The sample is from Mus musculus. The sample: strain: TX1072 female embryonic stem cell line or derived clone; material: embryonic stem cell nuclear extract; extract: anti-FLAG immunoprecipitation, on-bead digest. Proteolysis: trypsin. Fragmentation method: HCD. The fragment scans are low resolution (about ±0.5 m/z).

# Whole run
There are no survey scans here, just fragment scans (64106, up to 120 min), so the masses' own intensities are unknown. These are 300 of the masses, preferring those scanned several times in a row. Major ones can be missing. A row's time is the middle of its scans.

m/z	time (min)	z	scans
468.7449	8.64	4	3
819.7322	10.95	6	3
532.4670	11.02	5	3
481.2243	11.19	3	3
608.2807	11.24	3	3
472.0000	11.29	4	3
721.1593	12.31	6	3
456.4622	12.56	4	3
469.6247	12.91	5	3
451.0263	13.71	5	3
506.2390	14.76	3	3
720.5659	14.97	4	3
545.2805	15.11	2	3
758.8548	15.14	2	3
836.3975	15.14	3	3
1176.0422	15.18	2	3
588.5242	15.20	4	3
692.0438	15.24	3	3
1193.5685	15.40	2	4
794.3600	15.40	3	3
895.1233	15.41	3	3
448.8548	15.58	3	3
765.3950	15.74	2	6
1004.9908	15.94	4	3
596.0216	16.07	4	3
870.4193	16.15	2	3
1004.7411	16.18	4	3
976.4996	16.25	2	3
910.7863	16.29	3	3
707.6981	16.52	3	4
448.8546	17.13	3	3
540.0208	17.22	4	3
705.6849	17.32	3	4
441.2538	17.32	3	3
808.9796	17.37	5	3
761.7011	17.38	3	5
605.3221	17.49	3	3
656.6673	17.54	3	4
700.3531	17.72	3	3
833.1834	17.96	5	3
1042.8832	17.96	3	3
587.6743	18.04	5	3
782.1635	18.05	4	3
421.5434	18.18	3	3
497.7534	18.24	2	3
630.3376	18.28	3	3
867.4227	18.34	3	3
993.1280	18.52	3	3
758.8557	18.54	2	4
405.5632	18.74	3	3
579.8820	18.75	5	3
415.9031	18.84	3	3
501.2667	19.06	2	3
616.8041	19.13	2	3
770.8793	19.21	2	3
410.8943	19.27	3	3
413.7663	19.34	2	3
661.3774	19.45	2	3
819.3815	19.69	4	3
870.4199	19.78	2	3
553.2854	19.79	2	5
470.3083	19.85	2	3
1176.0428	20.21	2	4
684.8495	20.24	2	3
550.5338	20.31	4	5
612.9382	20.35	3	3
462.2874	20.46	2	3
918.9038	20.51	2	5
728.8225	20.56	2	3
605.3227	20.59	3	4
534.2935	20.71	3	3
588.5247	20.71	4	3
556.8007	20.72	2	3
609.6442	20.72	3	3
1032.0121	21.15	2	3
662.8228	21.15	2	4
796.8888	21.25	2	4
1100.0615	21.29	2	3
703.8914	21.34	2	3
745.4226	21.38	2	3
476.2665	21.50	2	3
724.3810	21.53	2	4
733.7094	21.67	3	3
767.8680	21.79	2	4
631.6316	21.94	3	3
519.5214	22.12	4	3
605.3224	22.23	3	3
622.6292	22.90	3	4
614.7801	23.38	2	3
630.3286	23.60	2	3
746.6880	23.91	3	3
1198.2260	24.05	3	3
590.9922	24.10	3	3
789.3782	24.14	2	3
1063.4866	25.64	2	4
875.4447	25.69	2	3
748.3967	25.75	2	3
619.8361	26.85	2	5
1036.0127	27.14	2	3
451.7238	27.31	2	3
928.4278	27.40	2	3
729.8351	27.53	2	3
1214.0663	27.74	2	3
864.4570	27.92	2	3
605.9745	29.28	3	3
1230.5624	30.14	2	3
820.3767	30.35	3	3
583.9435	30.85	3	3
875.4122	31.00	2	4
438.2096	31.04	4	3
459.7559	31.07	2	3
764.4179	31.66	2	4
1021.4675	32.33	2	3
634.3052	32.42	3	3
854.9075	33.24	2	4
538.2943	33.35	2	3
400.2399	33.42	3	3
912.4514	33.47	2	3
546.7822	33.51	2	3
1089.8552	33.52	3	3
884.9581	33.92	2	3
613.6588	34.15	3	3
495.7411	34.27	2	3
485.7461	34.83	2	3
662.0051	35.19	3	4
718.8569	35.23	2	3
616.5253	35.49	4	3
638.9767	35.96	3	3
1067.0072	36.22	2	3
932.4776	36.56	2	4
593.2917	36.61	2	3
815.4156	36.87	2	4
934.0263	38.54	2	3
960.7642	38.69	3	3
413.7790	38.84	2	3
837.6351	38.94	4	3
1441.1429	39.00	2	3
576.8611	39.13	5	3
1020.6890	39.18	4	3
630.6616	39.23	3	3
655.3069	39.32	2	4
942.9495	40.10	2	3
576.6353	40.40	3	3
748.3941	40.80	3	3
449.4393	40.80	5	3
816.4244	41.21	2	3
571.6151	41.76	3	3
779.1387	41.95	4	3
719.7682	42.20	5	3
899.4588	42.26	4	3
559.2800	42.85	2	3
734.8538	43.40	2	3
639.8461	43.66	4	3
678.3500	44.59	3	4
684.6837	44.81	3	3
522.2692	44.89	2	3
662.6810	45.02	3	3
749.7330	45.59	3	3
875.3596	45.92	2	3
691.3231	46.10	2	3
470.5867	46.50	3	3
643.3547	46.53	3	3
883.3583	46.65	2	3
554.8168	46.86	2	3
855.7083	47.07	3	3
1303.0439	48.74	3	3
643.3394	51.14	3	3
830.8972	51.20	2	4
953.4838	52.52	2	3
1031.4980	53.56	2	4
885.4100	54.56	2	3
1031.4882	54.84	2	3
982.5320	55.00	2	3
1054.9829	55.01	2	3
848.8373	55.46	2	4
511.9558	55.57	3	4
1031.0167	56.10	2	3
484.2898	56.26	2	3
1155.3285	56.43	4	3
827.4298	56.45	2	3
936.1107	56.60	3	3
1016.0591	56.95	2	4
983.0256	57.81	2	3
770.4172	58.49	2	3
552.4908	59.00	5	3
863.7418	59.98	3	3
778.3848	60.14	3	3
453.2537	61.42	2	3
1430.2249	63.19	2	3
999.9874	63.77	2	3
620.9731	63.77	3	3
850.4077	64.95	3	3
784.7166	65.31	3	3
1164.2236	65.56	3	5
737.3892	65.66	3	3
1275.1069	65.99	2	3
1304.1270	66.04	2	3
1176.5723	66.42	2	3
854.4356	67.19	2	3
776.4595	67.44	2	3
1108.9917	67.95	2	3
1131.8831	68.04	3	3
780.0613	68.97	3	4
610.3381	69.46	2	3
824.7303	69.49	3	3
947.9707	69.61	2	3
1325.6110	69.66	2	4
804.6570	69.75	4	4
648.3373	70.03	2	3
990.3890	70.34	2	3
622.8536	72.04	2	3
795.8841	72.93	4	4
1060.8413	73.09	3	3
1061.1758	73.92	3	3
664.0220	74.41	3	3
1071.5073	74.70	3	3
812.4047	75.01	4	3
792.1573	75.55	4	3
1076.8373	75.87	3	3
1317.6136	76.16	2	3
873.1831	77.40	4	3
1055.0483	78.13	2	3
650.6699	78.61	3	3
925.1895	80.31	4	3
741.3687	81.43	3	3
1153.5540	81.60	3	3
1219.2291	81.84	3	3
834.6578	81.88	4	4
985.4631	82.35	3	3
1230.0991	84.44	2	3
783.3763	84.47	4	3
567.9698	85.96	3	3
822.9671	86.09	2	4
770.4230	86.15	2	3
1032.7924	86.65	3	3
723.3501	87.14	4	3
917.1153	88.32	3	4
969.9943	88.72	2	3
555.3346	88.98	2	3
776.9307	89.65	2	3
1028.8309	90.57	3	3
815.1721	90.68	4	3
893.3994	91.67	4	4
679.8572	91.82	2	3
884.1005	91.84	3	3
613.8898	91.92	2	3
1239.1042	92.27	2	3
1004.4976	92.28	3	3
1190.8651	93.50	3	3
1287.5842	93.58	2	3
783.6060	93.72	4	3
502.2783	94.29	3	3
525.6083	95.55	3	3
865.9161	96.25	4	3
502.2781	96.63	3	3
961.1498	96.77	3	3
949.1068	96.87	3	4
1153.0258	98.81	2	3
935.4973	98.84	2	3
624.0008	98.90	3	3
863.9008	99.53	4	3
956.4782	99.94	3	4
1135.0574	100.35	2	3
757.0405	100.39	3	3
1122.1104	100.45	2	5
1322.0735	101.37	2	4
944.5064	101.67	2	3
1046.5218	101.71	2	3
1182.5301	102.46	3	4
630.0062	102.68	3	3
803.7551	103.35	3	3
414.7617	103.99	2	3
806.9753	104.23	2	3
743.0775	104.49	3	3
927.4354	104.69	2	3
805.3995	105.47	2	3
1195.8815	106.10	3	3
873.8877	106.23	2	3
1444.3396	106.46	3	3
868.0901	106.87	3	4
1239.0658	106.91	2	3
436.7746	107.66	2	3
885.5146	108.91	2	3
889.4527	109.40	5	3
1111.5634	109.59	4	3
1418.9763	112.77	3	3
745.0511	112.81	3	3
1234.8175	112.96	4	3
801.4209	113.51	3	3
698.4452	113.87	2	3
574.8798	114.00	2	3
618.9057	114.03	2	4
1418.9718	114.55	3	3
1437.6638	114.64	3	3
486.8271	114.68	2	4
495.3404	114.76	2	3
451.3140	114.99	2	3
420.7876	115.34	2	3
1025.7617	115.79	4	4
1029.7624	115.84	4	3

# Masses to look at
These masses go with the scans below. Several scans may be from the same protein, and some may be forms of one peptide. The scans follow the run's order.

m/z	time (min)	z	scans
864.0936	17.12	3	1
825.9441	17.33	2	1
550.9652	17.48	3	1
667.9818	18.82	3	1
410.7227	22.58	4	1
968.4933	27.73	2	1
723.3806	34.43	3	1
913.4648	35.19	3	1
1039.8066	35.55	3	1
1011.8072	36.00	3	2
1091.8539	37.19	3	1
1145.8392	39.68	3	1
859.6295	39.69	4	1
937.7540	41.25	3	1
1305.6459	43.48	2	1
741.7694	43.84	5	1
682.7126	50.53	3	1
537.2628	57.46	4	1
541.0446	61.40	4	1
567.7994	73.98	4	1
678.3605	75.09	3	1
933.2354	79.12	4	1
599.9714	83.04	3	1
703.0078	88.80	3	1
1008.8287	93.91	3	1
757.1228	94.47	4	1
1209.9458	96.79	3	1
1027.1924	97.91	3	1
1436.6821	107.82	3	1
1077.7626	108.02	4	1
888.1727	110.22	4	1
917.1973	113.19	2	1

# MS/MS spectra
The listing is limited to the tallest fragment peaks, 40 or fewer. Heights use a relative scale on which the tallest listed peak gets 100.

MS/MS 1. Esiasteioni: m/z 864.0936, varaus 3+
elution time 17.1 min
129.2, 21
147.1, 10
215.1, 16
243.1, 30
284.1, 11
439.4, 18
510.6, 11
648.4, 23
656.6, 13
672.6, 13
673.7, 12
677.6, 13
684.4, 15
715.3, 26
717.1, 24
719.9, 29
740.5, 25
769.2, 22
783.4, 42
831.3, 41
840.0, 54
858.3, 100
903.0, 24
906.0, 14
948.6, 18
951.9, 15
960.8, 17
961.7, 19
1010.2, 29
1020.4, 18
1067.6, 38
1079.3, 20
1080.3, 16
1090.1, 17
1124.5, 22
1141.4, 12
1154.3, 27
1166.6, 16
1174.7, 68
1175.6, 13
Fragment annotation: [(147.1, "y1 +K"), (284.1, "y2 +H"), (740.5, "y6"), (948.6, "y8 +AH"), (717.1, "y12²⁺"), (903.0, "y15²⁺ +TRD"), (960.8, "y16²⁺ +D"), (1010.2, "y17²⁺ +V"), (1067.6, "y18²⁺ +D"), (1124.5, "y19²⁺ +L"), (1174.7, "y20²⁺ +T"), (783.4, "y20³⁺"), (243.1, "b2 +LE"), (961.7, "b17²⁺"), (1090.1, "b19²⁺ +EQ"), (1154.3, "b20²⁺ +Q"), (129.2, "y1-H2O"), (215.1, "a2"), (439.4, "b4-H2O or y7²⁺"), (648.4, "y11²⁺ or b11²⁺"), (858.3, "p-H2O³⁺")]
First choice: LETLDVDTRDHYLAAHAEQQHK (confidence 0.99)

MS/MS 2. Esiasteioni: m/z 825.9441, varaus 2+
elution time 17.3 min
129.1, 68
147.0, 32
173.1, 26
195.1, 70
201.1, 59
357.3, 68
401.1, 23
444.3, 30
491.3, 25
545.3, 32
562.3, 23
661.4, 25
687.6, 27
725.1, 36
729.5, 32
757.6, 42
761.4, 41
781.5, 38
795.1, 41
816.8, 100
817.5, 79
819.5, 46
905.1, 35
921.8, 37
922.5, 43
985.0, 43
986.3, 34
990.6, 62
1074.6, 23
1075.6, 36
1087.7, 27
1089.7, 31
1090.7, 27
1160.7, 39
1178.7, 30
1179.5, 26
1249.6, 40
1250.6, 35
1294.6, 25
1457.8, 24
Fragment annotation: [(147.0, "y1 +K"), (357.3, "y3 +PI"), (444.3, "y4 +S"), (545.3, "y5 +T"), (990.6, "y10"), (1089.7, "y11 +V"), (1160.7, "y12 +A"), (757.6, "y16²⁺"), (195.1, "b2 +HG"), (491.3, "b5 +PAQ"), (562.3, "b6 +A"), (661.4, "b7 +V"), (819.5, "b9 +TG"), (1294.6, "b14"), (129.1, "y1-H2O"), (687.6, "b15-H2O²⁺"), (816.8, "p-H2O²⁺")]
First choice: HGPAQAVTGTSVTSPIK (confidence 0.99)

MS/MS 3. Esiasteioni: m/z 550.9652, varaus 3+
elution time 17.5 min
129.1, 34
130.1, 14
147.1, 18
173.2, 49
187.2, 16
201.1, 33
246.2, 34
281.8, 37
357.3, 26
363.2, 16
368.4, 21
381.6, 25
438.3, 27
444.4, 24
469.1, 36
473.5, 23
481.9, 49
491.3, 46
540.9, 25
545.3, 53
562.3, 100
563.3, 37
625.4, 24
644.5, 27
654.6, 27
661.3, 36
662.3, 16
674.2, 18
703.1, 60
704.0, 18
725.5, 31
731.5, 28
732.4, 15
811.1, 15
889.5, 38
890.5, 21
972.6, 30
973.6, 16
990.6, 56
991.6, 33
The same neutral mass as scan 2, in a different charge state and at about the same time. Shared peaks include scan 2's b5, b6, b7, y1, y3, y4 and y10.
Fragment annotation: [(147.1, "y1 +K"), (357.3, "y3 +PI"), (444.4, "y4 +S"), (644.5, "y6 +VT"), (731.5, "y7 +S"), (889.5, "y9 +GT"), (990.6, "y10 +T"), (363.2, "b4"), (491.3, "b5 +Q"), (246.2, "b5²⁺"), (562.3, "b6 +A"), (281.8, "b6²⁺"), (661.3, "b7 +V"), (381.6, "b8²⁺ +T"), (129.1, "y1-H2O"), (972.6, "y10-H2O"), (563.3, "b6 isotope"), (662.3, "b7 isotope"), (732.4, "y7 isotope"), (890.5, "y9 isotope"), (973.6, "y10-H2O isotope"), (991.6, "y10 isotope")]
First choice: HGPAQAVTGTSVTSPIK (confidence 0.99)

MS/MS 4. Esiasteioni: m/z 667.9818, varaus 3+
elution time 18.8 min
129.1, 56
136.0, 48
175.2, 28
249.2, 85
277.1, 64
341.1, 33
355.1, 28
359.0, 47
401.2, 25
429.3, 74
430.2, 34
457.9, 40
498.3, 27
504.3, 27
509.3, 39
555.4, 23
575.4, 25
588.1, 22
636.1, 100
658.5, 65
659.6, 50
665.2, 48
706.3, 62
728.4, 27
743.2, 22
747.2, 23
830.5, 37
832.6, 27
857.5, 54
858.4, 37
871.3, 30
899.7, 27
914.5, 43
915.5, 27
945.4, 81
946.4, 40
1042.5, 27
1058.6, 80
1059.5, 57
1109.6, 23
Fragment annotation: [(504.3, "y5"), (575.4, "y6 +A"), (857.5, "y9 +PAN"), (429.3, "y9²⁺"), (914.5, "y10 +G"), (1042.5, "y12 +GA"), (665.2, "y15²⁺ +QSA"), (509.3, "b11²⁺"), (899.7, "b20²⁺"), (129.1, "y1-H2O"), (743.2, "y8-NH3"), (858.4, "y9 isotope"), (915.5, "y10 isotope")]
First choice: APCVSESQSAGAGPANAATQGK (confidence 0.90)

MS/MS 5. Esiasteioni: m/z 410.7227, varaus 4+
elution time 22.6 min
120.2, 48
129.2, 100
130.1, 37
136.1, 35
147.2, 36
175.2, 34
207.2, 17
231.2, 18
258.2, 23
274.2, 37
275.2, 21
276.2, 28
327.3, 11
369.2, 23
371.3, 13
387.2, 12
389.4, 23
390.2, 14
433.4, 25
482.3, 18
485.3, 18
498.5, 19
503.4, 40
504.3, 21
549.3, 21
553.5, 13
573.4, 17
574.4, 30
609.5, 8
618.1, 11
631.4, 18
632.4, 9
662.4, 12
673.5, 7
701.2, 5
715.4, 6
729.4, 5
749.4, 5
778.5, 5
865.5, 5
Fragment annotation: [(147.2, "y1 +K"), (276.2, "y2 +E"), (389.4, "y3 +I"), (503.4, "y4 +N"), (631.4, "y5 +K"), (778.5, "y6 +F"), (865.5, "y7 +S"), (433.4, "y7²⁺"), (371.3, "b3 +LKE"), (129.2, "y1-H2O"), (258.2, "y2-H2O"), (485.3, "y4-H2O"), (120.2, "imm. F"), (632.4, "y5 isotope")]
First choice: LKEFQESFKNIEK (confidence 0.99)

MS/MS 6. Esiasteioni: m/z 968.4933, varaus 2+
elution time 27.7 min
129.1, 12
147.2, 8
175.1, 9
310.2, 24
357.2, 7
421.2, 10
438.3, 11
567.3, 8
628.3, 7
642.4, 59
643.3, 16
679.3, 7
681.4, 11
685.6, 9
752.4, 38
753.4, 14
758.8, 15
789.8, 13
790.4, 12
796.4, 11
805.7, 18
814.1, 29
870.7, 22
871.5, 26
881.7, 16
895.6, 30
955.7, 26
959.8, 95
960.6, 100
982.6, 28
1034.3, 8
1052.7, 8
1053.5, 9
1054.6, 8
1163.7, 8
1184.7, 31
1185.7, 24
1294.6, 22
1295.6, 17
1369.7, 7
Fragment annotation: [(147.2, "y1 +K"), (310.2, "y2 +Y"), (438.3, "y3 +Q"), (567.3, "y4 +E"), (681.4, "y5 +N"), (752.4, "y6 +A"), (1053.5, "y9 +VSD"), (1294.6, "y11 +KL"), (790.4, "y14²⁺ +GLD"), (357.2, "b3 +ARE"), (642.4, "b6 +GLD"), (982.6, "b9 +KLV"), (1184.7, "b11 +SD"), (628.3, "b12²⁺ +A"), (1369.7, "b13 +N"), (685.6, "b13²⁺"), (814.1, "b15²⁺ +EQ"), (895.6, "b16²⁺ +Y"), (129.1, "y1-H2O"), (421.2, "y3-NH3"), (1052.7, "b10-NH3"), (959.8, "p-H2O²⁺"), (643.3, "b6 isotope"), (1185.7, "b11 isotope"), (1295.6, "y11 isotope")]
First choice: AREGLDKLVSDANEQYK (confidence 0.99)

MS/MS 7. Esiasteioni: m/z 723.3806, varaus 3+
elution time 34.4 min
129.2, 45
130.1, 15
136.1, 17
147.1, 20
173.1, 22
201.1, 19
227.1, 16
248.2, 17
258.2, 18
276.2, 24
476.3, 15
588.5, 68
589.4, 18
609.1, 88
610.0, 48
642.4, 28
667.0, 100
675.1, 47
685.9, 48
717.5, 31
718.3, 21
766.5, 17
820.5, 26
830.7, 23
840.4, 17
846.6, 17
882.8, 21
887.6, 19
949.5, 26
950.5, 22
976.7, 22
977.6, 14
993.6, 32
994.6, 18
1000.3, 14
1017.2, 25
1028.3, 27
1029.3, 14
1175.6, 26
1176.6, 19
Fragment annotation: [(147.1, "y1 +K"), (276.2, "y2 +E"), (820.5, "y7"), (949.5, "y8 +E"), (1175.6, "y10 +PE"), (588.5, "y10²⁺"), (830.7, "y14²⁺"), (667.0, "y17³⁺ +PQL"), (1028.3, "y18²⁺ +G"), (685.9, "y18³⁺"), (993.6, "b9"), (675.1, "b12²⁺ +PEE"), (882.8, "b16²⁺"), (129.2, "y1-H2O"), (258.2, "y2-H2O"), (766.5, "b7 or y13²⁺"), (717.5, "p-H2O³⁺"), (994.6, "b9 isotope"), (1176.6, "y10 isotope")]
First choice: IGPQLKELNPEEGKMVEEK (confidence 0.99)

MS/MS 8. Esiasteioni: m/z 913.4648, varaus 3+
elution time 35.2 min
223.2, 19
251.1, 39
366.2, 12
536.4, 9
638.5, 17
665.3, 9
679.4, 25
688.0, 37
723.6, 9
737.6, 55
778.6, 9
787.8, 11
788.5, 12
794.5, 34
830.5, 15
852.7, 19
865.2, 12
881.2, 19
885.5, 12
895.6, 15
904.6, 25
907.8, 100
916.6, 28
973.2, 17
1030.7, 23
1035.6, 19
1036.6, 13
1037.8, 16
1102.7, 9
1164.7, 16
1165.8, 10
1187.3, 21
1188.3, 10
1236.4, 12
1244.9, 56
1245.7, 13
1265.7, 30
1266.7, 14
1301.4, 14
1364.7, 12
Fragment annotation: [(679.4, "y6"), (794.5, "y7 +D"), (1035.6, "y9 +QI"), (1164.7, "y10 +E"), (1265.7, "y11 +T"), (1364.7, "y12 +V"), (1037.8, "y18²⁺"), (1187.3, "y21²⁺ +GIE"), (1244.9, "y22²⁺ +D"), (830.5, "y22³⁺"), (1301.4, "y23²⁺ +L"), (251.1, "b2 +HL"), (366.2, "b3 +D"), (536.4, "b5 +GI"), (665.3, "b6 +E"), (638.5, "b11²⁺"), (688.0, "b12²⁺ +V"), (737.6, "b13²⁺ +V"), (787.8, "b14²⁺ +T"), (852.7, "b15²⁺ +E"), (916.6, "b16²⁺ +Q"), (973.2, "b17²⁺ +I"), (1030.7, "b18²⁺ +D"), (865.2, "b23³⁺"), (723.6, "y13-H2O²⁺"), (885.5, "b8-H2O"), (223.2, "a2 or y4²⁺"), (907.8, "p-H2O³⁺"), (1036.6, "y9 isotope"), (1165.8, "y10 isotope"), (1266.7, "y11 isotope")]
First choice: HLDGIEHTKEDVVTEQIDFSAARK (confidence 0.99)

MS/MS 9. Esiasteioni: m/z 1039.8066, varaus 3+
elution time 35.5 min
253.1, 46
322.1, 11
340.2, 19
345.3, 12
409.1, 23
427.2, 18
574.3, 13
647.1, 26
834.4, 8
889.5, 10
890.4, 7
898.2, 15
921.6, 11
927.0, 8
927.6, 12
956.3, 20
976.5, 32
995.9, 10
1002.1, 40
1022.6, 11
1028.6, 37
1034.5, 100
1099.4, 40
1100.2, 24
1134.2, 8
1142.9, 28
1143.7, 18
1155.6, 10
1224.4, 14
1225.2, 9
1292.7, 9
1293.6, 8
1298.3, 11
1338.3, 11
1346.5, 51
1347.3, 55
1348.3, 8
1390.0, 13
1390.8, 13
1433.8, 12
Fragment annotation: [(345.3, "y3 +VAR"), (574.3, "y5 +ND"), (889.5, "y8 +SLD"), (1155.6, "y10 +HE"), (1292.7, "y11 +H"), (647.1, "y11²⁺"), (1099.4, "y20²⁺"), (1142.9, "y21²⁺ +S"), (1346.5, "y24²⁺ +PFY"), (1390.0, "y25²⁺ +S"), (927.0, "y25³⁺"), (253.1, "b2 +DH"), (340.2, "b3 +S"), (427.2, "b4 +S"), (834.4, "b7 +PFY"), (322.1, "b3-H2O"), (409.1, "b4-H2O"), (890.4, "y8 isotope"), (1293.6, "y11 isotope")]
First choice: DHSSPFYSPSHNGLLADHHESLDNDVAR (confidence 0.90)

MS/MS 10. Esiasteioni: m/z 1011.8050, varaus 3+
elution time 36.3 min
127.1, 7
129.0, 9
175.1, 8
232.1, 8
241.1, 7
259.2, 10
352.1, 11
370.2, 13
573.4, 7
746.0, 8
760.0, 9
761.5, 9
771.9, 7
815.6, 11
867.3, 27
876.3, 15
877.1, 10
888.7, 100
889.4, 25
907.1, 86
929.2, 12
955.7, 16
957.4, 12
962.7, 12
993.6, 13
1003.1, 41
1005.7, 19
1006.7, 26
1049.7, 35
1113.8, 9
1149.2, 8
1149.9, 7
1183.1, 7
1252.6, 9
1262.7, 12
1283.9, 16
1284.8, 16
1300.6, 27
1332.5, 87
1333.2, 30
Fragment annotation: [(929.2, "y16²⁺"), (957.4, "y17²⁺ +G"), (1049.7, "y19²⁺ +PS"), (1113.8, "y20²⁺ +Q"), (1149.2, "y21²⁺ +A"), (1283.9, "y24²⁺ +PTA"), (1332.5, "y25²⁺ +P"), (888.7, "y25³⁺"), (370.2, "b4"), (129.0, "y1-H2O"), (867.3, "y8-NH3"), (1252.6, "y11-H2O"), (352.1, "b4-H2O"), (127.1, "a2"), (1005.7, "p-H2O³⁺")]
First choice: GPSQPPTAAQPSGPVNM[Oxidation]EETRPEGGYFSK as its M+1 isotope (confidence 0.25); or GPSQPPTAAQ[Deamidated]PSGPVNM[Oxidation]EETRPEGGYFSK (confidence 0.10)

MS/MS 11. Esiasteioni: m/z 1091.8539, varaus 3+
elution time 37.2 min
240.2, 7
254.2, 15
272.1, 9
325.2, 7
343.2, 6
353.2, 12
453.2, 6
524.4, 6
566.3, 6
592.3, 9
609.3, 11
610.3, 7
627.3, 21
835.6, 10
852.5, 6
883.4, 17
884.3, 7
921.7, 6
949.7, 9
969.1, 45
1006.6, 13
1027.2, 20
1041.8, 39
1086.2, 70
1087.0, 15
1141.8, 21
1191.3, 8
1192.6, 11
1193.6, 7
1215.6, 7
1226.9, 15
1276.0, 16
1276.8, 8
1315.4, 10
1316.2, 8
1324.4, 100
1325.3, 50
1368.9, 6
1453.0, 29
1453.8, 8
Fragment annotation: [(949.7, "y17²⁺"), (1041.8, "y19²⁺ +PS"), (1226.9, "y23²⁺"), (1276.0, "y24²⁺ +P"), (1324.4, "y25²⁺ +P"), (883.4, "y25³⁺"), (1006.6, "y29³⁺"), (627.3, "b6"), (1192.6, "b12"), (1315.4, "y25-H2O²⁺"), (240.2, "b2-H2O"), (609.3, "b6-H2O"), (1086.2, "p-H2O³⁺"), (1193.6, "b12 isotope")]
First choice: EKGPSQPPTAAQPSGPVNMEETRPEGGYFSK (confidence 0.90)

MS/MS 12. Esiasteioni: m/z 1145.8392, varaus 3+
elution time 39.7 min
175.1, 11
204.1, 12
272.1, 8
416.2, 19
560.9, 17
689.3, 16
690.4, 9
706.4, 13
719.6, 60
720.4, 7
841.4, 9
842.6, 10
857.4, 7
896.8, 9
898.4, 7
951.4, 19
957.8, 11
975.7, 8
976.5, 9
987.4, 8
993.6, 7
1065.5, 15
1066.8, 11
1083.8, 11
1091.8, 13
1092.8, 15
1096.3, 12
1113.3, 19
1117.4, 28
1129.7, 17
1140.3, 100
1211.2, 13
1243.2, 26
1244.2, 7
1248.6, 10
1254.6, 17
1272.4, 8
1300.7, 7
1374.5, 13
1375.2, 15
Fragment annotation: [(175.1, "y1 +R"), (560.9, "y12²⁺"), (719.6, "y15²⁺ +TSE"), (1065.5, "y22²⁺"), (1243.2, "y25²⁺ +LLE"), (1300.7, "y26²⁺ +D"), (1374.5, "y27²⁺ +F"), (416.2, "b4"), (689.3, "b7 +ASD"), (951.4, "b9 +FD"), (857.4, "y9-H2O"), (898.4, "y19-H2O²⁺")]
First choice: RGSDASDFDLLETQSACSDTSESSAAGGQGSSRR (confidence 0.90)

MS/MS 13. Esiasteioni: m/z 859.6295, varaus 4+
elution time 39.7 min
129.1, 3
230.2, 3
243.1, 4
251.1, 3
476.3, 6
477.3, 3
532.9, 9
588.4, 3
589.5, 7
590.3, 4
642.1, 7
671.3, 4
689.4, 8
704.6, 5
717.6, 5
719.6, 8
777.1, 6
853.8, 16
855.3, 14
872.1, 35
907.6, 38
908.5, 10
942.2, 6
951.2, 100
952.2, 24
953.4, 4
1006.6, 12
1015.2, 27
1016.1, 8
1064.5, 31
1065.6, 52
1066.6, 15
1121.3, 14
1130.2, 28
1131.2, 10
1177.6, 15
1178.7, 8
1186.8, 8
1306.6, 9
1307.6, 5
Same neutral mass as scan 12, at another charge and at about the same time. Recurring here: that scan's b7, y15²⁺ and y22²⁺.
Fragment annotation: [(719.6, "y15²⁺"), (777.1, "y16²⁺ +D"), (872.1, "y18²⁺ +CS"), (907.6, "y19²⁺ +A"), (1015.2, "y21²⁺ +QS"), (1065.6, "y22²⁺ +T"), (1130.2, "y23²⁺ +E"), (1186.8, "y24²⁺ +L"), (689.4, "b7"), (476.3, "b9²⁺ +FD"), (1064.5, "b10 +L"), (532.9, "b10²⁺"), (1177.6, "b11 +L"), (589.5, "b11²⁺"), (1306.6, "b12 +E"), (1121.3, "y23-H2O²⁺"), (129.1, "a1"), (951.2, "y20²⁺ or b9"), (855.3, "p-H2O⁴⁺"), (1178.7, "b11 isotope"), (1307.6, "b12 isotope")]
First choice: RGSDASDFDLLETQSACSDTSESSAAGGQGSSRR (confidence 0.90)

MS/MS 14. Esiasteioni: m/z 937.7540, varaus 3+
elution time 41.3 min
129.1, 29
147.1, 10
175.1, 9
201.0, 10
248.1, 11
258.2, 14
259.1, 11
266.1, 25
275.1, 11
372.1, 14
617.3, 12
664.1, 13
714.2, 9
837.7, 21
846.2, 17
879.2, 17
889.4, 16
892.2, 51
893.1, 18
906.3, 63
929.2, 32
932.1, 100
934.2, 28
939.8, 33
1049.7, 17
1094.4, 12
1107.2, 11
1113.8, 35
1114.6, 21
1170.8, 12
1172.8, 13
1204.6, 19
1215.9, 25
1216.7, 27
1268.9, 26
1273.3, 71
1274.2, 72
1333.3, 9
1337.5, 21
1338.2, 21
Fragment annotation: -
First choice: unassigned

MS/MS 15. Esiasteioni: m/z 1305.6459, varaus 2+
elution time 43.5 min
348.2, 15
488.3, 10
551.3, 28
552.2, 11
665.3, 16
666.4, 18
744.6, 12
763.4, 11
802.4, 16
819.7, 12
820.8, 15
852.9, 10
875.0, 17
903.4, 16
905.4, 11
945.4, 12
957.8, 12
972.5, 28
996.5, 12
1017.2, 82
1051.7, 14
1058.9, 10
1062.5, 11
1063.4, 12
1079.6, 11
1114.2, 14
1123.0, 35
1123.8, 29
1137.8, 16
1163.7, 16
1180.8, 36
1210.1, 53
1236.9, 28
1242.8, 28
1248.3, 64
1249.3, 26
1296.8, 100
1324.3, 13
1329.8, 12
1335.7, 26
Compared with scan 8, the neutral mass is about 128.10 Da lighter. The peaks in common include that scan's b6. Moved by the same mass, divided by the ion's charge: that scan's y6 to 551.3 (y5 here), y7 to 666.4 (y6 here), y11 to 1137.8 (y10 here), y21²⁺ to 1123.0 (y20²⁺ here), y22²⁺ to 1180.8 (y21²⁺ here).
Fragment annotation: [(551.3, "y5"), (666.4, "y6 +D"), (1137.8, "y10"), (1335.7, "y12 +VV"), (1123.0, "y20²⁺"), (1180.8, "y21²⁺ +D"), (665.3, "b6"), (802.4, "b7 +H"), (903.4, "b8 +T"), (1114.2, "y20-H2O²⁺"), (348.2, "b3-H2O"), (1296.8, "p-H2O²⁺"), (552.2, "y5 isotope")]
First choice: HLDGIEHTKEDVVTEQIDFSAAR (confidence 0.99)

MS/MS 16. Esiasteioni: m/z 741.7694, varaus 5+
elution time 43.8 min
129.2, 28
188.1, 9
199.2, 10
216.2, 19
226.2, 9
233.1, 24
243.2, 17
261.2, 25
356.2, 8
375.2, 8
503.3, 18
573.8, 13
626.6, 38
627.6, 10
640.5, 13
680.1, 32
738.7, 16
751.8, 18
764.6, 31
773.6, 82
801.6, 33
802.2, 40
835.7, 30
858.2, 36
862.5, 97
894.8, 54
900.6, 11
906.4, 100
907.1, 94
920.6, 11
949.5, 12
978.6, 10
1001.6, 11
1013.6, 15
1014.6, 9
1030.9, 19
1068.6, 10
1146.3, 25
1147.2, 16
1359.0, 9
Fragment annotation: [(503.3, "y4"), (640.5, "y5 +H"), (1013.6, "y8 +MEL"), (626.6, "y10²⁺ +TH"), (1146.3, "y19²⁺"), (764.6, "y19³⁺"), (802.2, "y20³⁺ +L"), (1359.0, "y24²⁺"), (906.4, "y24³⁺"), (1001.6, "y27³⁺ +ASK"), (1030.9, "y28³⁺ +S"), (261.2, "b2 +ME"), (375.2, "b3 +N"), (188.1, "b3²⁺"), (907.1, "b18²⁺"), (243.2, "b2-H2O"), (862.5, "b17-H2O²⁺"), (233.1, "a2"), (1014.6, "y8 isotope")]
First choice: MENQLSASKPTGGLPETAREQLDTHMELHSQLR (confidence 0.90)

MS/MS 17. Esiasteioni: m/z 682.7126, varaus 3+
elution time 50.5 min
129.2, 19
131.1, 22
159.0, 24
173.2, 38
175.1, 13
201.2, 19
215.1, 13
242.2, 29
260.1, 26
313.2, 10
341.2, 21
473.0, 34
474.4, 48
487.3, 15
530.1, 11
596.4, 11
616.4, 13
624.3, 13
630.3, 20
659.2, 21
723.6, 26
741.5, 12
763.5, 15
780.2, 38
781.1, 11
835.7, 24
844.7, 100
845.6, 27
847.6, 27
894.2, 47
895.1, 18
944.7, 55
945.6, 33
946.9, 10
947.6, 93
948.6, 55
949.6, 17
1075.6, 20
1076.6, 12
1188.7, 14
Fragment annotation: [(175.1, "y1 +R"), (487.3, "y4 +ALK"), (616.4, "y5 +E"), (763.5, "y6 +F"), (947.6, "y8 +PS"), (474.4, "y8²⁺"), (1075.6, "y9 +Q"), (1188.7, "y10 +L"), (659.2, "y11²⁺ +K"), (723.6, "y12²⁺ +E"), (780.2, "y13²⁺ +L"), (844.7, "y14²⁺ +E"), (894.2, "y15²⁺ +V"), (596.4, "y15³⁺"), (944.7, "y16²⁺ +T"), (630.3, "y16³⁺"), (159.0, "b2 +SA"), (260.1, "b3 +T"), (242.2, "b3-H2O"), (341.2, "b4-H2O"), (131.1, "a2"), (948.6, "y8 isotope"), (1076.6, "y9 isotope")]
First choice: SATVELEKLQPSFEALKR (confidence 0.99)

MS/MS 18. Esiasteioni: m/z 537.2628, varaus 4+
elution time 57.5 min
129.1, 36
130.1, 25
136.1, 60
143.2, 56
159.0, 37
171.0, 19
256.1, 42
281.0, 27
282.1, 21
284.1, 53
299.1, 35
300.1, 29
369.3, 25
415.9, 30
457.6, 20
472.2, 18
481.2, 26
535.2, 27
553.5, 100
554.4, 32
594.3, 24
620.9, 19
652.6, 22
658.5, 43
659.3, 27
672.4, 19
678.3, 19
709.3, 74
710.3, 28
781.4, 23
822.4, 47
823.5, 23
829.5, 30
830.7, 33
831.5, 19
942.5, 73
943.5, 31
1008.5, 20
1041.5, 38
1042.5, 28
Fragment annotation: [(594.3, "y5"), (709.3, "y6 +D"), (822.4, "y7 +I"), (1008.5, "y8 +W"), (553.5, "y9²⁺ +P"), (369.3, "y9³⁺"), (781.4, "y13²⁺"), (830.7, "y14²⁺ +V"), (829.5, "b7"), (942.5, "b8 +L"), (1041.5, "b9 +V"), (129.1, "y1-H2O"), (136.1, "imm. Y"), (159.0, "imm. W"), (710.3, "y6 isotope"), (823.5, "y7 isotope"), (943.5, "b8 isotope"), (1042.5, "b9 isotope")]
First choice: YQGHVEDLVPWIDECKSK (confidence 0.99)

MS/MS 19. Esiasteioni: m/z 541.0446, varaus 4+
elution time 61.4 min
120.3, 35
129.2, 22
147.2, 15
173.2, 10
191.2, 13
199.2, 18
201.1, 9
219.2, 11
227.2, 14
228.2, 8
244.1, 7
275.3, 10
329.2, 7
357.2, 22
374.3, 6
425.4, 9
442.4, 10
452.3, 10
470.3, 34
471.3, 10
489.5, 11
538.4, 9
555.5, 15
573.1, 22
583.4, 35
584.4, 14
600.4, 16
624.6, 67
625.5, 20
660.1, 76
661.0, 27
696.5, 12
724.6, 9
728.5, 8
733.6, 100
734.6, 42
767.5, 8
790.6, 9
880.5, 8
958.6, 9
Fragment annotation: [(147.2, "y1 +K"), (275.3, "y2 +K"), (374.3, "y3 +V"), (600.4, "y5 +PE"), (728.5, "y6 +K"), (958.6, "y8 +TE"), (573.1, "y10²⁺ +GE"), (624.6, "y11²⁺ +C"), (660.1, "y12²⁺ +A"), (733.6, "y13²⁺ +F"), (489.5, "y13³⁺"), (227.2, "b2 +IL"), (470.3, "b5 +GAD"), (583.4, "b6 +L"), (696.5, "b7 +I"), (357.2, "y3-NH3"), (724.6, "y13-H2O²⁺"), (452.3, "b5-H2O"), (199.2, "a2"), (442.4, "a5"), (120.3, "imm. F"), (471.3, "b5 isotope"), (584.4, "b6 isotope")]
First choice: ILGADLIFACGETEKPEVKK (confidence 0.99)

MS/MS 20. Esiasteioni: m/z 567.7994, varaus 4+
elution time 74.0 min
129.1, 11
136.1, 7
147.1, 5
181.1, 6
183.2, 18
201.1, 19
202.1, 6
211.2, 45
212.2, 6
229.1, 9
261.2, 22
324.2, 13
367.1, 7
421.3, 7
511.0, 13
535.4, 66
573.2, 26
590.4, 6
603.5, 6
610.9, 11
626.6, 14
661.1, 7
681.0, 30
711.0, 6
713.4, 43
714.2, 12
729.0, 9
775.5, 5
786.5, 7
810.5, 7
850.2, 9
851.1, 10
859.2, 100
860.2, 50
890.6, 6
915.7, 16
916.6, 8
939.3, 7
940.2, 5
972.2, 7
Fragment annotation: [(147.1, "y1 +K"), (261.2, "y2 +N"), (603.5, "y10²⁺"), (661.1, "y11²⁺ +D"), (810.5, "y14²⁺ +AEV"), (859.2, "y15²⁺ +P"), (573.2, "y15³⁺"), (915.7, "y16²⁺ +I"), (610.9, "y16³⁺"), (972.2, "y17²⁺ +L"), (681.0, "y18³⁺ +P"), (713.4, "y19³⁺ +P"), (229.1, "b2 +MP"), (129.1, "y1-H2O"), (511.0, "y13-H2O³⁺"), (850.2, "y15-H2O²⁺"), (211.2, "b2-H2O"), (421.3, "b4-H2O"), (786.5, "b14-H2O²⁺"), (201.1, "a2")]
First choice: MPPLIPAEVDKIRECISDNK (confidence 0.99)

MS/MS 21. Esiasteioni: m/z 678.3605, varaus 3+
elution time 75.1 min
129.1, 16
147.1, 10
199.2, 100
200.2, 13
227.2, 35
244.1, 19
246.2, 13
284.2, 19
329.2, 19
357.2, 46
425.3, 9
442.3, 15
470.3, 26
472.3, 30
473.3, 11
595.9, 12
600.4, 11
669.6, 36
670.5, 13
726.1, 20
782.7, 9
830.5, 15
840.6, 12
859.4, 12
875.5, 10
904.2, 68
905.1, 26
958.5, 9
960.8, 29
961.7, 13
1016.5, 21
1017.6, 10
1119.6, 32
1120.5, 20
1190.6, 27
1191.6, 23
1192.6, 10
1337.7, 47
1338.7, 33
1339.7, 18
Compared with scan 19, this peptide measures about 128.09 Da lighter. Recurring here: that scan's b2, b5 and y1. Shifted by that mass, divided by the ion's charge: that scan's y3 to 246.2 (y2 here), y5 to 472.3 (y4 here), y6 to 600.4 (y5 here), y8 to 830.5 (y7 here), y12²⁺ to 595.9 (y11²⁺ here).
Fragment annotation: [(147.1, "y1 +K"), (246.2, "y2 +V"), (472.3, "y4 +PE"), (600.4, "y5 +K"), (830.5, "y7 +TE"), (1016.5, "y9 +GE"), (1119.6, "y10 +C"), (1190.6, "y11 +A"), (595.9, "y11²⁺"), (1337.7, "y12 +F"), (669.6, "y12²⁺"), (726.1, "y13²⁺ +I"), (782.7, "y14²⁺ +L"), (875.5, "y16²⁺ +AD"), (904.2, "y17²⁺ +G"), (960.8, "y18²⁺ +L"), (227.2, "b2 +IL"), (284.2, "b3 +G"), (470.3, "b5 +AD"), (129.1, "y1-H2O"), (357.2, "y3-H2O"), (199.2, "a2"), (442.3, "a5"), (473.3, "y4 isotope"), (1120.5, "y10 isotope"), (1191.6, "y11 isotope"), (1338.7, "y12 isotope")]
First choice: ILGADLIFACGETEKPEVK (confidence 0.99)

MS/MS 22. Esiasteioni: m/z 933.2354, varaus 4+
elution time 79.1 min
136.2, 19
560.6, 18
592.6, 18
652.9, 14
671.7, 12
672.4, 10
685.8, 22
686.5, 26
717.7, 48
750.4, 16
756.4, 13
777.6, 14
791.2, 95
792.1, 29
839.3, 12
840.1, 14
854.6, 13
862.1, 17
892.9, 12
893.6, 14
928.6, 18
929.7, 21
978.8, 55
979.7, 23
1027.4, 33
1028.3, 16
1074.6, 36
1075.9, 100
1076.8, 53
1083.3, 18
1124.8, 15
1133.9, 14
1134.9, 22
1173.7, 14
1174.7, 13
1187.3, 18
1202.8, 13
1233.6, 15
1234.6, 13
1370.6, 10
Fragment annotation: [(854.6, "y8"), (1074.6, "y10 +GY"), (1173.7, "y11 +V"), (652.9, "y18³⁺"), (1027.4, "y19²⁺ +P"), (1075.9, "y20²⁺ +P"), (717.7, "y20³⁺"), (560.6, "b10²⁺"), (1233.6, "b11 +N"), (1370.6, "b12 +H"), (685.8, "b12²⁺"), (791.2, "b14²⁺ +PL"), (839.3, "b15²⁺ +P"), (1083.3, "b20²⁺"), (1133.9, "b21²⁺ +T"), (756.4, "b21³⁺"), (978.8, "y18²⁺ or b27³⁺"), (1124.8, "b31³⁺ or b21-H2O²⁺"), (136.2, "imm. Y"), (1174.7, "y11 isotope"), (1234.6, "b11 isotope")]
First choice: [Gln->pyro-Glu]-QYLSSHSSVFNHPLPPPPPVTYQVGYGHLSTLVK (confidence 0.90)

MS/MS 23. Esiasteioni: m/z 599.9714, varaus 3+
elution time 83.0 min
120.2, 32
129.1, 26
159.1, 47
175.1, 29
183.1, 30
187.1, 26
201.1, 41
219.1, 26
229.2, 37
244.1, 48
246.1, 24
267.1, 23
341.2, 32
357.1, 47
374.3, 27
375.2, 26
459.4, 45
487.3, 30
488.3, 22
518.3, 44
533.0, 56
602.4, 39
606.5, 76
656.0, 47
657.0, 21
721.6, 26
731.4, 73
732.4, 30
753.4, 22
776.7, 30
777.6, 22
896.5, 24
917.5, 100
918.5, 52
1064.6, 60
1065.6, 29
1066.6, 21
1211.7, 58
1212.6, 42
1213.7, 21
Fragment annotation: [(175.1, "y1 +R"), (246.1, "y2 +A"), (374.3, "y3 +K"), (487.3, "y4 +I"), (244.1, "y4²⁺"), (602.4, "y5 +D"), (731.4, "y6 +E"), (917.5, "y7 +W"), (459.4, "y7²⁺"), (1064.6, "y8 +F"), (533.0, "y8²⁺"), (1211.7, "y9 +F"), (606.5, "y9²⁺"), (656.0, "y10²⁺ +V"), (721.6, "y11²⁺ +M"), (229.2, "b2 +LD"), (357.1, "b3 +Q"), (201.1, "a2"), (776.7, "b12²⁺ or y12-H2O²⁺"), (120.2, "imm. F"), (159.1, "imm. W"), (732.4, "y6 isotope"), (918.5, "y7 isotope"), (1065.6, "y8 isotope"), (1212.6, "y9 isotope")]
First choice: LDQMVFFWEDIKAR (confidence 0.99)

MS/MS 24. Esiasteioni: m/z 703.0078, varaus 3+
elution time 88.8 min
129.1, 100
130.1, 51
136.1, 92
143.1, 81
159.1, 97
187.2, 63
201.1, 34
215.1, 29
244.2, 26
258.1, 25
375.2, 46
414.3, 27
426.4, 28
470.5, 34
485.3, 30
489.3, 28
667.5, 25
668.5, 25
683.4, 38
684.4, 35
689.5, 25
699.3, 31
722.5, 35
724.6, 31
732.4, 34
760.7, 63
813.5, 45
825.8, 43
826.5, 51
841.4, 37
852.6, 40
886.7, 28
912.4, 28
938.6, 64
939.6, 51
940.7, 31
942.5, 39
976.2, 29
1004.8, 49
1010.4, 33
Fragment annotation: [(375.2, "y3 +PCR"), (732.4, "y6 +KND"), (668.5, "y11²⁺"), (724.6, "y12²⁺ +L"), (760.7, "y13²⁺ +A"), (825.8, "y14²⁺ +M"), (976.2, "y17²⁺ +GGW"), (1004.8, "y18²⁺ +G"), (129.1, "a2"), (159.1, "imm. W")]
First choice: VGGGWMALDEFLVKNDPCR (confidence 0.90)

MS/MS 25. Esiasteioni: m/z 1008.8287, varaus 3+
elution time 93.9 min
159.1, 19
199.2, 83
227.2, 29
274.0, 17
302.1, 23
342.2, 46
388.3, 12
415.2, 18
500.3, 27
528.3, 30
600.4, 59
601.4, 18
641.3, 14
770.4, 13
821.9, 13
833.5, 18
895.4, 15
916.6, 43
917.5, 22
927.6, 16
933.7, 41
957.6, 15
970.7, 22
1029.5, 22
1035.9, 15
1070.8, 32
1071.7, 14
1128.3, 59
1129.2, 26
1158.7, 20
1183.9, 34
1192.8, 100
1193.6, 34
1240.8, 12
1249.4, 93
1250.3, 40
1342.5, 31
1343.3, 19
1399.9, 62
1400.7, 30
Fragment annotation: [(388.3, "y3 +KIK"), (600.4, "y5 +PD"), (415.2, "y7²⁺ +ND"), (916.6, "y8 +S"), (1029.5, "y9 +I"), (1158.7, "y10 +E"), (1400.7, "y12 +EL"), (970.7, "y17²⁺"), (1070.8, "y19²⁺ +AE"), (1128.3, "y20²⁺ +D"), (1192.8, "y21²⁺ +E"), (1249.4, "y22²⁺ +L"), (1342.5, "y23²⁺ +W"), (895.4, "y23³⁺"), (1399.9, "y24²⁺ +D"), (227.2, "b2 +LI"), (342.2, "b3 +D"), (528.3, "b4 +W"), (641.3, "b5 +L"), (770.4, "b6 +E"), (199.2, "a2"), (500.3, "a4"), (933.7, "y24³⁺ or b16²⁺"), (159.1, "imm. W"), (601.4, "y5 isotope"), (917.5, "y8 isotope")]
First choice: LIDWLEDAESHLDSELEISNDPDKIK (confidence 0.99)

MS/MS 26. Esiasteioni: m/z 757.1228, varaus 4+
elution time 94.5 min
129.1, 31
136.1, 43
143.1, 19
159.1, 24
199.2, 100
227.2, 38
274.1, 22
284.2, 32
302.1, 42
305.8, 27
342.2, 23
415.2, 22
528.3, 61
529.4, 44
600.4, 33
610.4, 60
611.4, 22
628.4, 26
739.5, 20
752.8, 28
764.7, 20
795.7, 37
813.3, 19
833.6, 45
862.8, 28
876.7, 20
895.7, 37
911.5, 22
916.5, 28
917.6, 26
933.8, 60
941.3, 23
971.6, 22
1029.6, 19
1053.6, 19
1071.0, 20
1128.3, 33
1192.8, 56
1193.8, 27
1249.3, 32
Fragment annotation: [(600.4, "y5"), (415.2, "y7²⁺ +ND"), (916.5, "y8 +S"), (1029.6, "y9 +I"), (1128.3, "y20²⁺"), (1192.8, "y21²⁺ +E"), (795.7, "y21³⁺"), (1249.3, "y22²⁺ +L"), (833.6, "y22³⁺"), (971.6, "y25³⁺ +IDW"), (227.2, "b2 +LI"), (342.2, "b3 +D"), (528.3, "b4 +W"), (813.3, "b14²⁺"), (129.1, "y1-H2O"), (199.2, "a2"), (933.8, "y24³⁺ or b16²⁺"), (159.1, "imm. W")]
First choice: LIDWLEDAESHLDSELEISNDPDKIK as its M+1 isotope (confidence 0.90)

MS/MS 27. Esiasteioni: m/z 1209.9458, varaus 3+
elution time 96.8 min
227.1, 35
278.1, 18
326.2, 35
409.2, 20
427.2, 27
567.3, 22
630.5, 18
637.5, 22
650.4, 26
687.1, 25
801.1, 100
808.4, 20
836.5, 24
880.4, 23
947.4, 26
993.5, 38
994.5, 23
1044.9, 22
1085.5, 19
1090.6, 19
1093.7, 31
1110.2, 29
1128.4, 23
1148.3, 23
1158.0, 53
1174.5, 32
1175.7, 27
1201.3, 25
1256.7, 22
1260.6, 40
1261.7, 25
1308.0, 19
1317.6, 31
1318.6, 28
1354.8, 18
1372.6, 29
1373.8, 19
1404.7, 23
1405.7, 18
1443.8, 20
Fragment annotation: [(278.1, "y2 +CR"), (650.4, "y6"), (880.4, "y8 +DD"), (993.5, "y9 +L"), (1260.6, "y12 +PGI"), (1317.6, "y13 +G"), (1404.7, "y14 +S"), (801.1, "y16²⁺ +PV"), (836.5, "y17²⁺ +A"), (1044.9, "y21²⁺"), (1128.4, "y23²⁺ +AP"), (1174.5, "b13"), (637.5, "b14²⁺ +V"), (1372.6, "b15 +V"), (687.1, "b15²⁺"), (1443.8, "b16 +A"), (994.5, "y9 isotope"), (1175.7, "b13 isotope"), (1318.6, "y13 isotope"), (1373.8, "b15 isotope"), (1405.7, "y14 isotope")]
First choice: LASPSGSTSSGLEVVAPEVTSAPVSGPGILDDSATICR (confidence 0.90)

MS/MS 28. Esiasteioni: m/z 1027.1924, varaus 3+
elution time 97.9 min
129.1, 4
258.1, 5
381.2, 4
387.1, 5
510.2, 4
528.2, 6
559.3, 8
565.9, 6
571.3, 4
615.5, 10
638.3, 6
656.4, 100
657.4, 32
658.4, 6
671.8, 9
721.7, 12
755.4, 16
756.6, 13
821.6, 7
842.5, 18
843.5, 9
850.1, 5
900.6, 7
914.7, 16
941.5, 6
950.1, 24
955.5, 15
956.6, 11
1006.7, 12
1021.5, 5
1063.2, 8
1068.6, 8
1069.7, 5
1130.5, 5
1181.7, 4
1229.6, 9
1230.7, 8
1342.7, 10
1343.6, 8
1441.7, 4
Fragment annotation: [(559.3, "y5"), (656.4, "y6 +P"), (755.4, "y7 +V"), (842.5, "y8 +S"), (955.5, "y9 +L"), (1068.6, "y10 +L"), (1181.7, "y11 +L"), (1130.5, "b10"), (565.9, "b10²⁺"), (1229.6, "b11 +V"), (615.5, "b11²⁺"), (1342.7, "b12 +I"), (671.8, "b12²⁺"), (1441.7, "b13 +V"), (721.7, "b13²⁺"), (821.6, "b15²⁺ +AE"), (850.1, "b16²⁺ +G"), (914.7, "b17²⁺ +E"), (950.1, "b18²⁺ +A"), (1006.7, "b19²⁺ +L"), (1063.2, "b20²⁺ +L"), (129.1, "y1-H2O"), (258.1, "y2-H2O"), (638.3, "y6-H2O"), (1021.5, "p-H2O³⁺"), (657.4, "y6 isotope"), (843.5, "y8 isotope"), (956.6, "y9 isotope"), (1069.7, "y10 isotope"), (1230.7, "b11 isotope"), (1343.6, "b12 isotope")]
First choice: NLNQHSGSYEVIVAEGEALLLSVPPGEEK (confidence 0.99)

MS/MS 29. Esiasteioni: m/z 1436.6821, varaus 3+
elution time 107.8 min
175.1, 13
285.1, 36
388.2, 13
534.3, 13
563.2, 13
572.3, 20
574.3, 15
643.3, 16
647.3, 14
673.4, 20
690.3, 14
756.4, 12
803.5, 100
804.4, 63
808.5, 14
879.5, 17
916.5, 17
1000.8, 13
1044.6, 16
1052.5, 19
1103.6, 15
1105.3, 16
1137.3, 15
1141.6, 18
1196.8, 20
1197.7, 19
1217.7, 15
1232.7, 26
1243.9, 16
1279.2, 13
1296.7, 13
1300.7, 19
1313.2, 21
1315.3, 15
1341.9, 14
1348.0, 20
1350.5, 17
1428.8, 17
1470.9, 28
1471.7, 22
Fragment annotation: [(175.1, "y1 +R"), (803.5, "y6"), (916.5, "y7 +I"), (1044.6, "y8 +Q"), (1428.8, "y12"), (879.5, "y16²⁺"), (1341.9, "y36³⁺"), (285.1, "b2 +FH"), (1196.8, "b20²⁺"), (1243.9, "b34³⁺ or y23²⁺"), (804.4, "y6 isotope")]
First choice: FHSTYEELTGWLREAEEELAASGGQSPTGEQIPQFQQR as its M+1 isotope (confidence 0.90)

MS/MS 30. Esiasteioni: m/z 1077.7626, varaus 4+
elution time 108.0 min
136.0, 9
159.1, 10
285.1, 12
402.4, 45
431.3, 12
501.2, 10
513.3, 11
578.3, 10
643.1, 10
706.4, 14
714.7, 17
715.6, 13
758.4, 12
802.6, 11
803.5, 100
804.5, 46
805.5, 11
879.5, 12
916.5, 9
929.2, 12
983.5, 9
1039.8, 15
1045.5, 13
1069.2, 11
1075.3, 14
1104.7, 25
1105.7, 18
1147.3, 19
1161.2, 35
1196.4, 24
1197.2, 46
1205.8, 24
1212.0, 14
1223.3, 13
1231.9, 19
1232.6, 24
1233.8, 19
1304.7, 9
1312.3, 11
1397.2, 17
Fragment annotation: [(431.3, "y3 +QQR"), (578.3, "y4 +F"), (706.4, "y5 +Q"), (803.5, "y6 +P"), (402.4, "y6²⁺"), (916.5, "y7 +I"), (758.4, "y13²⁺"), (879.5, "y16²⁺ +GGQ"), (285.1, "b2 +FH"), (1104.7, "b18²⁺"), (1161.2, "b19²⁺ +L"), (1196.4, "b20²⁺ +A"), (1045.5, "b29³⁺"), (1223.3, "b21-H2O²⁺"), (136.0, "imm. Y"), (159.1, "imm. W"), (804.5, "y6 isotope")]
First choice: FHSTYEELTGWLREAEEELAASGGQSPTGEQIPQFQQR as its M+1 isotope (confidence 0.85)

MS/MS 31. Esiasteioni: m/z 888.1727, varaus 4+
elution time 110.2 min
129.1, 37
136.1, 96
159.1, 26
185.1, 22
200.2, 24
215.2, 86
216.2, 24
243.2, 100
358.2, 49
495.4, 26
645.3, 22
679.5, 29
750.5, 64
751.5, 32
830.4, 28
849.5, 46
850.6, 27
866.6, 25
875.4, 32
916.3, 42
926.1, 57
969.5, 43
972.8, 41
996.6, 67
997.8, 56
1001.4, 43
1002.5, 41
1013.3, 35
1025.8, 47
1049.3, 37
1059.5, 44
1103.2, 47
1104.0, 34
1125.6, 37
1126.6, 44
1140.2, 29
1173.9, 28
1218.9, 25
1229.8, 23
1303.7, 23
Fragment annotation: [(358.2, "y3 +PNK"), (495.4, "y4 +H"), (679.5, "y6 +AL"), (750.5, "y7 +A"), (849.5, "y8 +V"), (996.6, "y9 +F"), (1125.6, "y10 +E"), (1229.8, "y21²⁺"), (1025.8, "y27³⁺"), (1059.5, "y28³⁺ +T"), (1103.2, "y29³⁺ +M"), (243.2, "b2 +LE"), (645.3, "b6"), (1049.3, "b19²⁺"), (129.1, "y1-H2O"), (215.2, "a2"), (1140.2, "y30-H2O³⁺ or y30-NH3³⁺"), (136.1, "imm. Y"), (751.5, "y7 isotope"), (850.6, "y8 isotope")]
First choice: LEMTAVADIFDRDGDGYIDYYEFVAALHPNK as its M+1 isotope (confidence 0.40)

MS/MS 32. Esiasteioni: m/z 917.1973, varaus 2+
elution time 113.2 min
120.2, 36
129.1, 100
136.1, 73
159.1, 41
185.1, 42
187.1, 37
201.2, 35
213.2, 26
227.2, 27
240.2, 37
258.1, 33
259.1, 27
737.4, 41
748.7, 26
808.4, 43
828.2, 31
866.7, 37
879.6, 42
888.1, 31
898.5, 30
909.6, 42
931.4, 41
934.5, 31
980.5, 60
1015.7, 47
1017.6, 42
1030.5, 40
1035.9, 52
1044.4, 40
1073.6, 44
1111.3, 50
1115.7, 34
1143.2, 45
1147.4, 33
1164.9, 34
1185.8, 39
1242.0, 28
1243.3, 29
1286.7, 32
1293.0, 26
Fragment annotation: -
First choice: none found

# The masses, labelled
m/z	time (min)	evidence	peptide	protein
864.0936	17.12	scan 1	LETLDVDTRDHYLAAHAEQQHK	Ccnt2
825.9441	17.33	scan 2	HGPAQAVTGTSVTSPIK	Ccnt2
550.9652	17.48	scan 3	HGPAQAVTGTSVTSPIK	Ccnt2
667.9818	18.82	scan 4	APCVSESQSAGAGPANAATQGK	Pakap
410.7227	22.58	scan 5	LKEFQESFKNIEK	Macf1
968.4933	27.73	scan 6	AREGLDKLVSDANEQYK	Macf1
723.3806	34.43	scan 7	IGPQLKELNPEEGKMVEEK	Macf1
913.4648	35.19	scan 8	HLDGIEHTKEDVVTEQIDFSAARK	Pakap
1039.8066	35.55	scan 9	DHSSPFYSPSHNGLLADHHESLDNDVAR	Pakap
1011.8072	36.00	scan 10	GPSQPPTAAQPSGPVNM[Oxidation]EETRPEGGYFSK as its M+1 isotope (only a guess)	Pakap, if the peptide is right
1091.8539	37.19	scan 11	EKGPSQPPTAAQPSGPVNMEETRPEGGYFSK	Pakap
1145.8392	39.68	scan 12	RGSDASDFDLLETQSACSDTSESSAAGGQGSSRR	Macf1
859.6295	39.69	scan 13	RGSDASDFDLLETQSACSDTSESSAAGGQGSSRR	Macf1
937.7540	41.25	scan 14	not assigned	-
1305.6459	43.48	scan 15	HLDGIEHTKEDVVTEQIDFSAAR	Pakap
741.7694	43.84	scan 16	MENQLSASKPTGGLPETAREQLDTHMELHSQLR	Macf1
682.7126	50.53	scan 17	SATVELEKLQPSFEALKR	Macf1
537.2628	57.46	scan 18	YQGHVEDLVPWIDECKSK	Macf1
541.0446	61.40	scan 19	ILGADLIFACGETEKPEVKK	Macf1
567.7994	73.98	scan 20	MPPLIPAEVDKIRECISDNK	Macf1
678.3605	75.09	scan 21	ILGADLIFACGETEKPEVK	Macf1
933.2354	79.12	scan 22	[Gln->pyro-Glu]-QYLSSHSSVFNHPLPPPPPVTYQVGYGHLSTLVK	Ccnt2
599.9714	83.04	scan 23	LDQMVFFWEDIKAR	Macf1
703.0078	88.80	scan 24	VGGGWMALDEFLVKNDPCR	Macf1 (or a close relative)
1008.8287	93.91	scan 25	LIDWLEDAESHLDSELEISNDPDKIK	Macf1
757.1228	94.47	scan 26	LIDWLEDAESHLDSELEISNDPDKIK as its M+1 isotope	Macf1
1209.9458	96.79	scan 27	LASPSGSTSSGLEVVAPEVTSAPVSGPGILDDSATICR	Trim28
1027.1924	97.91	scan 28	NLNQHSGSYEVIVAEGEALLLSVPPGEEK	Macf1
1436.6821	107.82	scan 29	FHSTYEELTGWLREAEEELAASGGQSPTGEQIPQFQQR as its M+1 isotope	Macf1
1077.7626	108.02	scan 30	FHSTYEELTGWLREAEEELAASGGQSPTGEQIPQFQQR as its M+1 isotope	Macf1
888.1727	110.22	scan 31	LEMTAVADIFDRDGDGYIDYYEFVAALHPNK as its M+1 isotope (only a guess)	Macf1, if the peptide is right
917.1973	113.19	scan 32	not assigned	-

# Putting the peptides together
- Scans 1, 2, 3 and 22: 3 peptides of Cyclin-T2 (Ccnt2, Q7TQK0). These scans cover residues 442-480 and 646-679 of its 723 residues.
- Scans 4, 8, 9, 11 and 15: 5 peptides of PALM2-AKAP2 fusion protein (Pakap, O54931). These scans cover residues 220-247, 522-545, 610-631 and 869-899 of its 1089 residues. Scan 10 may belong here too.
- Scans 5, 6, 7, 12, 13, 16, 17, 18, 19, 20, 21, 23, 24, 25, 26, 28, 29 and 30: 15 peptides of Microtubule-actin cross-linking factor 1, isoforms 1/2/3/4 (Macf1, Q9QXZ0). These scans cover residues 4806-4834, 4872-4889, 4976-4988, 5526-5563, 5596-5612, 5802-5820, 5872-5909, 5934-5947, 6022-6041, 6307-6339, 6519-6544, 7137-7155 and 7294-7327 of its 7354 residues. 1 of the peptides could also come from a close relative. Scan 31 may belong here too.